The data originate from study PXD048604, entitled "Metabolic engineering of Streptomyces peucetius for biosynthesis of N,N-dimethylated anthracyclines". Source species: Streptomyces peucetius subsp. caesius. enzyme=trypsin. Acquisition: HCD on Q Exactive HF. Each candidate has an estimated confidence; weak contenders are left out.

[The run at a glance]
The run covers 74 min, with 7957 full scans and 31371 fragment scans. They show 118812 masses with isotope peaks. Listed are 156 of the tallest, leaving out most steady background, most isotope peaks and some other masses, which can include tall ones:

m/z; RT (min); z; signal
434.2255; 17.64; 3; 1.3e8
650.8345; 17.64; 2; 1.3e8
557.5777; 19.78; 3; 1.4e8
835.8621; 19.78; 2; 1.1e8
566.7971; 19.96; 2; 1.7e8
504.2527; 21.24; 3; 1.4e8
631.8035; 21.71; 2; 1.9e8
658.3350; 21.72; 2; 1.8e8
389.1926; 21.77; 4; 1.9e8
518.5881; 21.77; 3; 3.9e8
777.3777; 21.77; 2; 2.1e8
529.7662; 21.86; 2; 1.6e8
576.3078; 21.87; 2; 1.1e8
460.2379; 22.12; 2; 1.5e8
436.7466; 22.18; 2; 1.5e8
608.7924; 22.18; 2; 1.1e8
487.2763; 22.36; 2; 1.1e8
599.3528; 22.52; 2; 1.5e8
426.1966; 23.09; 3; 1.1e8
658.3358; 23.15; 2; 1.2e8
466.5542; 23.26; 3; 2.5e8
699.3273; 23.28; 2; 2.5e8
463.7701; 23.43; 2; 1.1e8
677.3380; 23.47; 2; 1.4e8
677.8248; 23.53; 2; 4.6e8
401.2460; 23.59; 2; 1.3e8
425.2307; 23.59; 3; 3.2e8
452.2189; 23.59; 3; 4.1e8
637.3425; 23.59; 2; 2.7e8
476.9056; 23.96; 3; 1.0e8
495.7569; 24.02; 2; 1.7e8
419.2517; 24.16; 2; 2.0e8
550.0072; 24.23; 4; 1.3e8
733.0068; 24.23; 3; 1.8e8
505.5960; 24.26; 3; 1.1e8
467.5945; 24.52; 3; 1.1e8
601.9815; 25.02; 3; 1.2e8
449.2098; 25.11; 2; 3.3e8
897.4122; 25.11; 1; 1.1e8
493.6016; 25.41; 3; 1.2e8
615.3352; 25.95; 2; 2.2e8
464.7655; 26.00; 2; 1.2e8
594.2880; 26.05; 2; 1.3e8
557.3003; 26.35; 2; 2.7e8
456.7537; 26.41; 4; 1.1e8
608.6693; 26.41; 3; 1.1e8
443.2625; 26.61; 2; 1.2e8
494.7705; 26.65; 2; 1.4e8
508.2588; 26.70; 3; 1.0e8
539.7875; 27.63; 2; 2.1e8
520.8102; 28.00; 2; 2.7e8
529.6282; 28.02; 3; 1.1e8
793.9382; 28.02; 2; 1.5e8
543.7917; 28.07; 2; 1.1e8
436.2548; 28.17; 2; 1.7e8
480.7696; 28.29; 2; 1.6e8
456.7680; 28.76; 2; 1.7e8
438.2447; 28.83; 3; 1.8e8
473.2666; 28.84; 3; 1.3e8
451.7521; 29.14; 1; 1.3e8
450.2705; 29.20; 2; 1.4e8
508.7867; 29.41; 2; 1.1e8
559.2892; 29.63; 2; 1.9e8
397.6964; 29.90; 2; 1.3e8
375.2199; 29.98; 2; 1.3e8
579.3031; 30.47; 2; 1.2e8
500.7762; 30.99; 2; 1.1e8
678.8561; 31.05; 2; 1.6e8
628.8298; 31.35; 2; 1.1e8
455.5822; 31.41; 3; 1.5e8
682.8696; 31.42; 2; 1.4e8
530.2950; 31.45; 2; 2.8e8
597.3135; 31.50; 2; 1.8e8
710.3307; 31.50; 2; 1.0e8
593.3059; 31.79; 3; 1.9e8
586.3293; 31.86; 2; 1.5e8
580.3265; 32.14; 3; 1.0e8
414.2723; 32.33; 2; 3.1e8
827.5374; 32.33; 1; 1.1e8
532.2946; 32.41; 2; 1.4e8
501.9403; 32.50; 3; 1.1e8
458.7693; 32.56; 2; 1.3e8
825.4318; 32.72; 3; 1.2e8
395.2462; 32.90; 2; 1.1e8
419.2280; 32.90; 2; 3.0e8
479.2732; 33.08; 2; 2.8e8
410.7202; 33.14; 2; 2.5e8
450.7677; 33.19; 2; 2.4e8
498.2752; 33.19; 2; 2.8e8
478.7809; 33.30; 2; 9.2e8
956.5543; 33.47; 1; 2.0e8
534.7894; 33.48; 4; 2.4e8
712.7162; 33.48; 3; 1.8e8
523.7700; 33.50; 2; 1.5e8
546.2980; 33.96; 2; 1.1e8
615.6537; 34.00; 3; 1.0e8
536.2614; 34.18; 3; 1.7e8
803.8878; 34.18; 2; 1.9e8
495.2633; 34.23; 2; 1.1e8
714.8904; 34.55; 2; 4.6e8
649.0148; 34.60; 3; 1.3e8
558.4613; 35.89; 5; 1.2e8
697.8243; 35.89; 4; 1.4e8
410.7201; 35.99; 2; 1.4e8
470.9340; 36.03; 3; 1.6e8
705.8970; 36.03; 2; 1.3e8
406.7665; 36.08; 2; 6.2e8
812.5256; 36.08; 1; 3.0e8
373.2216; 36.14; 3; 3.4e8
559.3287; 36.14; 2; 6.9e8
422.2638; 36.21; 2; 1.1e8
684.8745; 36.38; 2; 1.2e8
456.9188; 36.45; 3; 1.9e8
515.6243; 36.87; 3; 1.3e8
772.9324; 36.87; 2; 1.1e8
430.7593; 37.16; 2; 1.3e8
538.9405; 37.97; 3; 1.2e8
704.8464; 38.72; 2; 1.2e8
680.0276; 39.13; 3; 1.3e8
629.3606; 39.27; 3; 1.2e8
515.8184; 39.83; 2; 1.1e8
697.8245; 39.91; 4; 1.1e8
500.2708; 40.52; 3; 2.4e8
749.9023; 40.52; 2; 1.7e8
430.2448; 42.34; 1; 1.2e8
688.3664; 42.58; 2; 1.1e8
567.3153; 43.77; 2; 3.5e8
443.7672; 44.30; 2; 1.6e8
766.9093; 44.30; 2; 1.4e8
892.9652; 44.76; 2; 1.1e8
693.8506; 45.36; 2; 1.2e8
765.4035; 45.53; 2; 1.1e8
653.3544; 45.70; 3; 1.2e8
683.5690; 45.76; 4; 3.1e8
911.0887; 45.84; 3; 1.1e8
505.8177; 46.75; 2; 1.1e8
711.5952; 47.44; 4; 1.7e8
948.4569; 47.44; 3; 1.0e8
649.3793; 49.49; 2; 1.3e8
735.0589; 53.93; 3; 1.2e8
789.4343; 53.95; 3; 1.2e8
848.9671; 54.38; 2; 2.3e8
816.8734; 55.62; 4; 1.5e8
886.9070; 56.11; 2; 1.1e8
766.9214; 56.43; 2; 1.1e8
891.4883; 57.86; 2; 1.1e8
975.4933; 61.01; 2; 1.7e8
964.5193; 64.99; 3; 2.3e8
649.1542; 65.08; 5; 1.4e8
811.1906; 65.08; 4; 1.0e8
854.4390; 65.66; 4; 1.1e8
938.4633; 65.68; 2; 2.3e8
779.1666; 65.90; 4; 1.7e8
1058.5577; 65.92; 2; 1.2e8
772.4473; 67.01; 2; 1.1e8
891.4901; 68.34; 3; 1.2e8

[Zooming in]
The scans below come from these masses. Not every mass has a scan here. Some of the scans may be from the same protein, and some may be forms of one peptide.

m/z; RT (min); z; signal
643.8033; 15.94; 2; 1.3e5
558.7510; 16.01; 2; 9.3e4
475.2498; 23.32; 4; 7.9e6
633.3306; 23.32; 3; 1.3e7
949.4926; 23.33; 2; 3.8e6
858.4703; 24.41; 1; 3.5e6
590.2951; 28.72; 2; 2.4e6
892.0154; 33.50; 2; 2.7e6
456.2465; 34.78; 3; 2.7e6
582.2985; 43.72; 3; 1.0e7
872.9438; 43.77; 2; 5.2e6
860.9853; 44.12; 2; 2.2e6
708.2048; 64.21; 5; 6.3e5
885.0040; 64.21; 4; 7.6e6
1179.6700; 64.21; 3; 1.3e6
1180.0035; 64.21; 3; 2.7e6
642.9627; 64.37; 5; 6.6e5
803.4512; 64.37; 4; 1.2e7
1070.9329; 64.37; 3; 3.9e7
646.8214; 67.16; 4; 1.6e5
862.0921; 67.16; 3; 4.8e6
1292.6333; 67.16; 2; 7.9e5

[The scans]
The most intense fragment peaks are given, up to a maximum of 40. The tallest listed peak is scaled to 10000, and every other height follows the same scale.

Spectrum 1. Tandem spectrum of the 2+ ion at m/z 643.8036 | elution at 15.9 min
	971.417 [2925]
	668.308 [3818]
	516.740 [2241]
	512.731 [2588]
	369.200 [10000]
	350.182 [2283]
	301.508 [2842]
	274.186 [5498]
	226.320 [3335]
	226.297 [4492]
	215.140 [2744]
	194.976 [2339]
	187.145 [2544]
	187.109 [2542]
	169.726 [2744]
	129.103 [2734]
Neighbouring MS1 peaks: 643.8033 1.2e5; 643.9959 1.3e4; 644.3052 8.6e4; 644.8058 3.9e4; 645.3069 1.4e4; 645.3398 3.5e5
Peak annotations:
- 369.200: y2
- 668.308: y5
- 971.417: y8
- 215.140: b2
- 187.145: a2
Leading candidate: LTTSSESPDH[Carbamidomethyl]R
P(correct): 40%

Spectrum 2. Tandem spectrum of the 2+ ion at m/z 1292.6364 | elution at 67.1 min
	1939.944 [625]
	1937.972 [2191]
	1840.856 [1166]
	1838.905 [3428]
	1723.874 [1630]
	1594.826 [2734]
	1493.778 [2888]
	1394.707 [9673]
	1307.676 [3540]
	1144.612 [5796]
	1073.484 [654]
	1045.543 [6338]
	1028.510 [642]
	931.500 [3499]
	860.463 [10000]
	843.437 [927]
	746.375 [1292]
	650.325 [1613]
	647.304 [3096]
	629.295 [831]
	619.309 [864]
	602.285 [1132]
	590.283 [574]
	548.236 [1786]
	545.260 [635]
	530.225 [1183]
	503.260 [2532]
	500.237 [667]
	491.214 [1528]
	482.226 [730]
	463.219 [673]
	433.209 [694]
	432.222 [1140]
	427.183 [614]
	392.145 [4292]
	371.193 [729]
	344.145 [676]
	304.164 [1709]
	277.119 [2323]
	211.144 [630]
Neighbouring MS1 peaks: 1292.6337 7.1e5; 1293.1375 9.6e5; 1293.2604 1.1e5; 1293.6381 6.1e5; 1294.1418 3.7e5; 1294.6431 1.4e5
Peak annotations:
- 432.222: y3
- 503.260: y4
- 650.325: y5
- 860.463: y7
- 931.500: y8
- 1045.543: y9
- 1144.612: y10
- 1307.676: y11
- 1394.707: y12
- 1493.778: y13
- 1594.826: y14
- 1723.874: y15
- 1838.905: y16
- 1937.972: y17
- 304.164: b3
- 433.209: b4
- 548.236: b5
- 647.304: b6
- 746.375: b7
- 843.437: y7-NH3
- 1028.510: y9-NH3
- 530.225: b5-H2O
- 629.295: b6-H2O
- 1073.484: b10-H2O
- 619.309: a6
- 211.144: internal PL
- 277.119: internal FE
- 344.145: internal EDV
- 392.145: internal FED
- 491.214: internal VFED
Leading candidate: GVFEDVVDETVSYVNAPLFAQER
P(correct): 99%

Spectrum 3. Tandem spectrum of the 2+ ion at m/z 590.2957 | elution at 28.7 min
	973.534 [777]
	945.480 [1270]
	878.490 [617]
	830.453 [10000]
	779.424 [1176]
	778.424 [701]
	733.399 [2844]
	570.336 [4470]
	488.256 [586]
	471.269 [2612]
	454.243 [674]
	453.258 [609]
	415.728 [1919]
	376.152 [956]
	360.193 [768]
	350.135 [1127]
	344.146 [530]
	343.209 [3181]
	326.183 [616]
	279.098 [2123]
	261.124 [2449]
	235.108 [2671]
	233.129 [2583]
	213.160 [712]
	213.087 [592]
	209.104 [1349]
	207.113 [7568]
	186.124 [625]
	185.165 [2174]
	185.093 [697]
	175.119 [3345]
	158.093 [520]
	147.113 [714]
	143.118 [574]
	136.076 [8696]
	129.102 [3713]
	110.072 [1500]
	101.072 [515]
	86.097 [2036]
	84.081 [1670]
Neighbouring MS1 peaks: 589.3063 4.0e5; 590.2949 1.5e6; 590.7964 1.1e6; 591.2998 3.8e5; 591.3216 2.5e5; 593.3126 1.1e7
Peak annotations:
- 175.119: y1
- 343.209: y3
- 471.269: y4
- 570.336: y5
- 733.399: y6
- 830.453: y7
- 415.728: y7++
- 945.480: y8
- 235.108: b2
- 350.135: b3
- 158.093: y1-NH3
- 326.183: y3-NH3
- 453.258: y4-H2O
- 454.243: y4-NH3
- 207.113: a2
- 185.093: internal DP-CO
- 213.087: internal DP
- 233.129: internal PY-CO
- 261.124: internal PY
- 279.098: internal YD
- 360.193: internal PYV
- 376.152: internal YDP
- 101.072: imm(Q)
- 136.076: imm(Y)
Leading candidate: AYDPYVQPAR
P(correct): 99%

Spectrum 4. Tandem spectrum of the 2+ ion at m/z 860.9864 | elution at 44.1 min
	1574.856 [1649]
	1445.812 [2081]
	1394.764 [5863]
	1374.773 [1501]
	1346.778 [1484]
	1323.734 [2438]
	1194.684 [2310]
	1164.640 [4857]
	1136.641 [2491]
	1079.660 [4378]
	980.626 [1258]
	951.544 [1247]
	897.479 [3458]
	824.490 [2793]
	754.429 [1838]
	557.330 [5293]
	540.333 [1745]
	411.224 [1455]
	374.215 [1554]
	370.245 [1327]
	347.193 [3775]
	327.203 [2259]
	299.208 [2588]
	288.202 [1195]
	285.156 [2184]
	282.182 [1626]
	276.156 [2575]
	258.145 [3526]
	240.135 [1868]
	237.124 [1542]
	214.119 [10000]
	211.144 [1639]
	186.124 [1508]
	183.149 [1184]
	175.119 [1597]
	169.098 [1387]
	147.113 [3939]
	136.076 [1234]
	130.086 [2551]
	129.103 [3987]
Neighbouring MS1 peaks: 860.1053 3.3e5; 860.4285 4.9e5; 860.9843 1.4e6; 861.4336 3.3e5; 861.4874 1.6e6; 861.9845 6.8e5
Peak annotations:
- 147.113: y1
- 276.156: y2
- 347.193: y3
- 557.330: y5
- 824.490: y8
- 1079.660: y10
- 540.333: y10++
- 1194.684: y11
- 1323.734: y12
- 1394.764: y13
- 754.429: y14++
- 214.119: b3
- 327.203: b4
- 897.479: b9
- 1164.640: b12
- 1374.773: b14
- 1445.812: b15
- 1574.856: b16
- 129.103: y1-H2O
- 130.086: y1-NH3
- 258.145: y2-H2O
- 186.124: a3
- 299.208: a4
- 1136.641: a12
- 1346.778: a14
- 183.149: internal LP-CO
- 211.144: internal LP
- 282.182: internal PLA
- 411.224: internal PLAE
Leading candidate: GGVIAEDVRPGLPLAEK
P(correct): 99%

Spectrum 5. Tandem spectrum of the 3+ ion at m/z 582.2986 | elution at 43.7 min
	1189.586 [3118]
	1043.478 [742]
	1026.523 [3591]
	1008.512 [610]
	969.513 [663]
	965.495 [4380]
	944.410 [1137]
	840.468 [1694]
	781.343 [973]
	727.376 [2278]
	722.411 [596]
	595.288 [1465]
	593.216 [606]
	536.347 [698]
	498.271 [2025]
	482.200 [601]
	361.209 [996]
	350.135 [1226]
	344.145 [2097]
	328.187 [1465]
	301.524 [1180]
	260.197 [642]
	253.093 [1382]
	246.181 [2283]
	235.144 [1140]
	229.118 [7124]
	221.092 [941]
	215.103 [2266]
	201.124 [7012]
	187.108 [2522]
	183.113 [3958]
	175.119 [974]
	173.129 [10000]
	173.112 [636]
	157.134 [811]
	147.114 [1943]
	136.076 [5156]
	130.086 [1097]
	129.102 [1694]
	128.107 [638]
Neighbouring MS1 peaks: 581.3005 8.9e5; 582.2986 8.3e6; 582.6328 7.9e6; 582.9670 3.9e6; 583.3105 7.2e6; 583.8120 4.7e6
Peak annotations:
- 147.114: y1
- 246.181: y2
- 361.209: y3
- 498.271: y4
- 727.376: y6
- 840.468: y7
- 969.513: y8
- 1026.523: y9
- 1189.586: y10
- 229.118: b2
- 328.187: b3
- 129.102: y1-H2O
- 130.086: y1-NH3
- 1008.512: y9-H2O
- 201.124: a2
- 187.108: internal DV-CO
- 215.103: internal DV
- 221.092: internal YG
- 253.093: internal HD
- 344.145: internal DVE
- 350.135: internal YGE
- 482.200: internal TQHD
- 136.076: imm(Y)
Leading candidate: LDVEVYGEITQHDVK
P(correct): 99%

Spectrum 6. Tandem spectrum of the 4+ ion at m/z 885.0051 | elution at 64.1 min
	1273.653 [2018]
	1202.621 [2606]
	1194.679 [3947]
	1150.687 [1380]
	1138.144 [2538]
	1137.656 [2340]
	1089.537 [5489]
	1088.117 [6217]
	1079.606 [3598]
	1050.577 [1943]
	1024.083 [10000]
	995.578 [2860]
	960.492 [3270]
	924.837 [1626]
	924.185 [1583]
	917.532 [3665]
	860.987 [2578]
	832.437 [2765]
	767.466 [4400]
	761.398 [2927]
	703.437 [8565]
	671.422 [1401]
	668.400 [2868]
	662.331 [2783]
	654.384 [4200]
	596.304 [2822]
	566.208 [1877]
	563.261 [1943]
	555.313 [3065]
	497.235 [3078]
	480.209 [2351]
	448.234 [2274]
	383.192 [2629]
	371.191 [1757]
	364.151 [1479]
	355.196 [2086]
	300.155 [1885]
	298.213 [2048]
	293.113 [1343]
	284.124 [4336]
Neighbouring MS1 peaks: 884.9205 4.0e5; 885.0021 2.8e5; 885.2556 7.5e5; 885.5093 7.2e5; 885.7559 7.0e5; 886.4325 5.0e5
Peak annotations:
- 1150.687: y11
- 703.437: y13++
- 860.987: y16++
- 917.532: y17++
- 995.578: y19++
- 1024.083: y20++
- 1088.117: y21++
- 1137.656: y22++
- 1194.679: y23++
- 924.185: y27+++
- 298.213: b3
- 555.313: b6
- 668.400: b7
- 767.466: b8
- 1050.577: b11
- 1079.606: y21-NH3++
- 284.124: internal PDA
- 300.155: internal GEL
- 371.191: internal LAGE
- 383.192: internal VPDA
- 497.235: internal PDAVN
- 596.304: internal PDAVNV
Leading candidate: LALAGELVPDAVNVQGGVIAEDVRPGLPLAEKLGR
P(correct): 90%

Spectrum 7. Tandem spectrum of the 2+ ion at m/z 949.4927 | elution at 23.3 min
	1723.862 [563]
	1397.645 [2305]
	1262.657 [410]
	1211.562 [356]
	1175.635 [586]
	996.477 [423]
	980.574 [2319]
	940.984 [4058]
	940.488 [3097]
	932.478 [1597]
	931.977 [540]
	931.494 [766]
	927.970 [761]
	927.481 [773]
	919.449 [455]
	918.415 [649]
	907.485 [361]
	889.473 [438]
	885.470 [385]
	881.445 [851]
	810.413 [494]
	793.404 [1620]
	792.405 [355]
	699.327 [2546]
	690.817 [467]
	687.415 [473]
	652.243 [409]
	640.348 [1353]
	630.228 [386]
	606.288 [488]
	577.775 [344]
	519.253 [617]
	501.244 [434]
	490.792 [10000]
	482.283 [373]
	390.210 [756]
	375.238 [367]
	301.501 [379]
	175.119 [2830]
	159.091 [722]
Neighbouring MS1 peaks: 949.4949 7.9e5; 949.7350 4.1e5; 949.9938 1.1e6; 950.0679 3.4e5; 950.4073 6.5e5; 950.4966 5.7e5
Peak annotations:
- 175.119: y1
- 375.238: y3
- 687.415: y6
- 980.574: y8
- 490.792: y8++
- 640.348: y11++
- 918.415: b9
- 1211.562: b11
- 606.288: b11++
- 1723.862: b16
- 482.283: y8-NH3++
- 1175.635: y10-NH3
- 1262.657: y11-NH3
- 940.488: precursor-H2O++
- 940.984: precursor-NH3++
Leading candidate: LTTSSESPDHRNVVTVR
P(correct): 90%

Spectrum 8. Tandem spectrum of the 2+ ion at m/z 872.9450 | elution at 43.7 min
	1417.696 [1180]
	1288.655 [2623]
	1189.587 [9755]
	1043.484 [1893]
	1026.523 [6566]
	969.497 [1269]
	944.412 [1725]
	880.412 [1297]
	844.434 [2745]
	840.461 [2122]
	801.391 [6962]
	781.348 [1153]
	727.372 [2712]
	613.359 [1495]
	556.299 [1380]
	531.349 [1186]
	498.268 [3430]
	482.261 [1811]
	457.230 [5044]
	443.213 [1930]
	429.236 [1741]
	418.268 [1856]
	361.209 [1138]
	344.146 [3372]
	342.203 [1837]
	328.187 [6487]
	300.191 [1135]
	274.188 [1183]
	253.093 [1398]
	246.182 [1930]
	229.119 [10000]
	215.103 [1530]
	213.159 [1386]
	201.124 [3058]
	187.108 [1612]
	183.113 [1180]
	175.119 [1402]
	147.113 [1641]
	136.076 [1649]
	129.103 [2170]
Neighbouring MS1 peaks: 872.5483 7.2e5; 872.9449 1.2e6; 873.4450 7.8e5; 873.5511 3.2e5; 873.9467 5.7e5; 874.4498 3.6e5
The same neutral mass as scan 5, in a different charge state and at about the same time. The peaks in common include scan 5's y2, y3, y4, y6, y7, y8, y9 and y10.
Peak annotations:
- 147.113: y1
- 246.182: y2
- 361.209: y3
- 498.268: y4
- 727.372: y6
- 840.461: y7
- 969.497: y8
- 1026.523: y9
- 1189.587: y10
- 1288.655: y11
- 1417.696: y12
- 229.119: b2
- 328.187: b3
- 457.230: b4
- 556.299: b5
- 129.103: y1-H2O
- 201.124: a2
- 300.191: a3
- 429.236: a4
- 187.108: internal DV-CO
- 215.103: internal DV
- 253.093: internal HD
- 344.146: internal DVE
- 443.213: internal DVEV
- 136.076: imm(Y)
Leading candidate: LDVEVYGEITQHDVK
P(correct): 99%

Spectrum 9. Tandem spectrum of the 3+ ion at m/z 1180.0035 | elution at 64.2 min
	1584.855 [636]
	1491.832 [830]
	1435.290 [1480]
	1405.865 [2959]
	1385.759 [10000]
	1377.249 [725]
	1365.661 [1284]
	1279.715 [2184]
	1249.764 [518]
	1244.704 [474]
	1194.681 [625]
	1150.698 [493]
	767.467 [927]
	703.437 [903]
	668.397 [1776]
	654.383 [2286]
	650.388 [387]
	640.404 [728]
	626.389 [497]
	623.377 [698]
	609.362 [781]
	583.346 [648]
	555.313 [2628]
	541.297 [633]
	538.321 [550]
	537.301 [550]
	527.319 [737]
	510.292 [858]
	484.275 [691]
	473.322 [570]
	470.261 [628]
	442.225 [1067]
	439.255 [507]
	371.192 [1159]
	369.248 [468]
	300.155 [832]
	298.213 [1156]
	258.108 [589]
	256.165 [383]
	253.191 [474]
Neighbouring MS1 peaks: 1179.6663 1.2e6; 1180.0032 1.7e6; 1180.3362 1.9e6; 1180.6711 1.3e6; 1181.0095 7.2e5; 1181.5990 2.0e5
Peak annotations:
- 473.322: y4
- 527.319: y10++
- 1150.698: y11
- 1405.865: y13
- 703.437: y13++
- 1194.681: y23++
- 1279.715: y25++
- 1385.759: y27++
- 1435.290: y28++
- 1491.832: y29++
- 1584.855: y31++
- 298.213: b3
- 369.248: b4
- 555.313: b6
- 668.397: b7
- 767.467: b8
- 1377.249: y27-NH3++
- 537.301: b6-H2O
- 650.388: b7-H2O
- 640.404: a7
- 256.165: internal ALA
- 258.108: internal AGE
- 300.155: internal GEL
- 371.192: internal LAGE
- 439.255: internal ELVP
Leading candidate: LALAGELVPDAVNVQGGVIAEDVRPGLPLAEKLGR via the M+1 peak
P(correct): 90%

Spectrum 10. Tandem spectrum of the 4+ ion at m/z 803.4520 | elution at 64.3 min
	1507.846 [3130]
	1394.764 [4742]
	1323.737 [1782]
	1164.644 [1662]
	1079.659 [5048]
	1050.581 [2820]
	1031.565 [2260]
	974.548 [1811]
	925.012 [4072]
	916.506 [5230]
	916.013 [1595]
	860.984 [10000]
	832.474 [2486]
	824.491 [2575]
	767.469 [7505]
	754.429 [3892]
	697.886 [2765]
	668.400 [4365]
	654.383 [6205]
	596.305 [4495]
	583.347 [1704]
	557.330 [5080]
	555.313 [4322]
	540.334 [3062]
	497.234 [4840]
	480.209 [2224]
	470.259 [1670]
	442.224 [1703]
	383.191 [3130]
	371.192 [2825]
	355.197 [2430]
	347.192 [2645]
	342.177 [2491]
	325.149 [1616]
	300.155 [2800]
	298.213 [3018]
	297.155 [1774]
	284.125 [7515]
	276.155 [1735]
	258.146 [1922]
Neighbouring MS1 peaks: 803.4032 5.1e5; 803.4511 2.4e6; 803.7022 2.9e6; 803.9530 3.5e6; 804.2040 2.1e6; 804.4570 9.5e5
Relative to scan 6, this peptide measures about 326.21 Da lighter. The peaks in common include scan 6's b3, b6, b7, b8 and b11. Shifted by that mass, divided by the ion's charge: scan 6's y11 to 824.491 (y8 here), y13++ to 540.334 (y10++ here), y16++ to 697.886 (y13++ here), y17++ to 754.429 (y14++ here), y19++ to 832.474 (y16++ here).
Peak annotations:
- 276.155: y2
- 347.192: y3
- 557.330: y5
- 824.491: y8
- 1079.659: y10
- 540.334: y10++
- 1323.737: y12
- 1394.764: y13
- 697.886: y13++
- 1507.846: y14
- 754.429: y14++
- 832.474: y16++
- 860.984: y17++
- 925.012: y18++
- 974.548: y19++
- 1031.565: y20++
- 298.213: b3
- 555.313: b6
- 668.400: b7
- 767.469: b8
- 1050.581: b11
- 258.146: y2-H2O
- 916.013: y18-H2O++
- 916.506: y18-NH3++
- 284.125: internal PDA
- 300.155: internal GEL
- 342.177: internal NVQ
- 371.192: internal LAGE
- 383.191: internal VPDA
- 497.234: internal PDAVN
- 596.305: internal PDAVNV
Leading candidate: LALAGELVPDAVNVQGGVIAEDVRPGLPLAEK
P(correct): 99%

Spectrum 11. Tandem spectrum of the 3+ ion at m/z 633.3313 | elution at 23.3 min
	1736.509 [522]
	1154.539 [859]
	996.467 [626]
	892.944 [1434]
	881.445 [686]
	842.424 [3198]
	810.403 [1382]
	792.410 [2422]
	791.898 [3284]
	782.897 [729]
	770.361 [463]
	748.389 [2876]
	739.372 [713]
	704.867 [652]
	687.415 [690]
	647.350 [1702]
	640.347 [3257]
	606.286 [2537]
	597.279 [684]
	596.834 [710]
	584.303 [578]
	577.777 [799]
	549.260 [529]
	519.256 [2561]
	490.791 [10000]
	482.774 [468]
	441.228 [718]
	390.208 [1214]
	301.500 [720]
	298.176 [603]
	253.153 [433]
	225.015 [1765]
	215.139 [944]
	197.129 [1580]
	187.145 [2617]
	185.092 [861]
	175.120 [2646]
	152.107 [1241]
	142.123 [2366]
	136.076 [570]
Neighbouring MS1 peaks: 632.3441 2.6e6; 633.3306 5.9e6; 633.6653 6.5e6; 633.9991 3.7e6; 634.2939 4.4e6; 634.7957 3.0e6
Same neutral mass as scan 7, in a different charge state and at about the same time. Shared peaks include that scan's b11++, y1, y6, y8++ and y11++.
Peak annotations:
- 175.120: y1
- 687.415: y6
- 490.791: y8++
- 596.834: y10++
- 640.347: y11++
- 704.867: y12++
- 748.389: y13++
- 791.898: y14++
- 842.424: y15++
- 892.944: y16++
- 215.139: b2
- 606.286: b11++
- 739.372: y13-H2O++
- 782.897: y14-H2O++
- 197.129: b2-H2O
- 298.176: b3-H2O
- 597.279: b11-H2O++
- 187.145: a2
- 185.092: internal SP
Leading candidate: LTTSSESPDHRNVVTVR
P(correct): 99%

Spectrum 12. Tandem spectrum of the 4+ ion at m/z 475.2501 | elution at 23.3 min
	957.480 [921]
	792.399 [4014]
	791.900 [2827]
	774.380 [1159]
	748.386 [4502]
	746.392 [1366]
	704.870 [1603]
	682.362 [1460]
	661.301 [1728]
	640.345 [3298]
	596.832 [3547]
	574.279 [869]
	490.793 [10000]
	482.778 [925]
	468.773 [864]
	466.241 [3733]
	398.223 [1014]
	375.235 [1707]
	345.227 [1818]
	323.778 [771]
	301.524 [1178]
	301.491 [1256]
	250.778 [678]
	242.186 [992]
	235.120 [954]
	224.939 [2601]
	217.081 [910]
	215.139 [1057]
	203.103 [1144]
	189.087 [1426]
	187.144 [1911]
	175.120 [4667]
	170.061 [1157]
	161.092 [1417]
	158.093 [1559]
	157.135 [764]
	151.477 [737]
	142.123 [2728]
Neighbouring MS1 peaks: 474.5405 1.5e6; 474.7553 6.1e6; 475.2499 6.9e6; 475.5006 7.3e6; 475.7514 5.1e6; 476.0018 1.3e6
The same neutral mass as scan 7, in a different charge state and at about the same time. Shared peaks include that scan's y1, y3, y8++ and y11++.
Peak annotations:
- 175.120: y1
- 375.235: y3
- 490.793: y8++
- 596.832: y10++
- 398.223: y10+++
- 640.345: y11++
- 704.870: y12++
- 748.386: y13++
- 791.900: y14++
- 215.139: b2
- 158.093: y1-NH3
- 187.144: a2
- 161.092: internal TS-CO
- 189.087: internal TS
- 203.103: internal TT
- 217.081: internal SE
- 792.399: y14++ iso1
Leading candidate: LTTSSESPDHRNVVTVR
P(correct): 99%

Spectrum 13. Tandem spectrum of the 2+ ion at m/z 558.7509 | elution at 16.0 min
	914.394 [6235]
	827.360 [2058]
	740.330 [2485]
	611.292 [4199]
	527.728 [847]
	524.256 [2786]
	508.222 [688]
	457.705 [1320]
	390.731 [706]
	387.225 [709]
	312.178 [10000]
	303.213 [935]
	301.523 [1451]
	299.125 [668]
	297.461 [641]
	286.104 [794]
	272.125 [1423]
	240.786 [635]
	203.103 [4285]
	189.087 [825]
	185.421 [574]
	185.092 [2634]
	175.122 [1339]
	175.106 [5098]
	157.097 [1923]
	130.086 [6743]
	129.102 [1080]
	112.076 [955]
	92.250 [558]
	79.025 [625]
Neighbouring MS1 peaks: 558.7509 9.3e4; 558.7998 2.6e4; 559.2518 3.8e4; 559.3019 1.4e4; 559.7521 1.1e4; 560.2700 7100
Peak annotations:
- 175.122: y1
- 312.178: y2
- 524.256: y4
- 611.292: y5
- 740.330: y6
- 827.360: y7
- 914.394: y8
- 457.705: y8++
- 508.222: y9++
- 203.103: b2
- 185.092: b2-H2O
- 272.125: b3-H2O
- 175.106: a2
- 189.087: internal TS
Leading candidate: TTSSESPDHR
P(correct): 99%

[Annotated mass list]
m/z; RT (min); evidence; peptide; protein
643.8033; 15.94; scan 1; LTTSSESPDH[Carbamidomethyl]R (only a guess); serA, if the peptide is right
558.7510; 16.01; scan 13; TTSSESPDHR; serA
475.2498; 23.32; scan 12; LTTSSESPDHRNVVTVR; serA
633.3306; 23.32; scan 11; LTTSSESPDHRNVVTVR; serA
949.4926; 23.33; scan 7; LTTSSESPDHRNVVTVR; serA
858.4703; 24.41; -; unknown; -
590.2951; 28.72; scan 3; AYDPYVQPAR; serA
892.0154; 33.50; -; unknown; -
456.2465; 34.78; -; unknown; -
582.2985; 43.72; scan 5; LDVEVYGEITQHDVK; serA
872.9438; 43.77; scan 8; LDVEVYGEITQHDVK; serA
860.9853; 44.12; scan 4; GGVIAEDVRPGLPLAEK; serA
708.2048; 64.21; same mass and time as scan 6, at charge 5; LALAGELVPDAVNVQGGVIAEDVRPGLPLAEKLGR; serA
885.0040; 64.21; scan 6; LALAGELVPDAVNVQGGVIAEDVRPGLPLAEKLGR; serA
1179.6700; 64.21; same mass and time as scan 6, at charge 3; LALAGELVPDAVNVQGGVIAEDVRPGLPLAEKLGR; serA
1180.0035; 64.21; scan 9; LALAGELVPDAVNVQGGVIAEDVRPGLPLAEKLGR via the M+1 peak; serA
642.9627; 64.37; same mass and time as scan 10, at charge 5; LALAGELVPDAVNVQGGVIAEDVRPGLPLAEK; serA
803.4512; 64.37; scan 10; LALAGELVPDAVNVQGGVIAEDVRPGLPLAEK; serA
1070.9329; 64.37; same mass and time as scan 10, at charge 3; LALAGELVPDAVNVQGGVIAEDVRPGLPLAEK; serA
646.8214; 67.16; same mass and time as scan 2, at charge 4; GVFEDVVDETVSYVNAPLFAQER; serA
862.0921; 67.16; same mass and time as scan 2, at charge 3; GVFEDVVDETVSYVNAPLFAQER; serA
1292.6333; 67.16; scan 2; GVFEDVVDETVSYVNAPLFAQER; serA

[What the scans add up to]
- Scans 2, 3, 4, 5, 6, 7, 8, 9, 10, 11, 12 and 13: 8 peptides of D-3-phosphoglycerate dehydrogenase (serA, A0ABY6IC59). These scans cover residues 170-179, 302-336, 349-363, 372-394 and 400-416 of its 530 residues. Scan 1 may belong here too.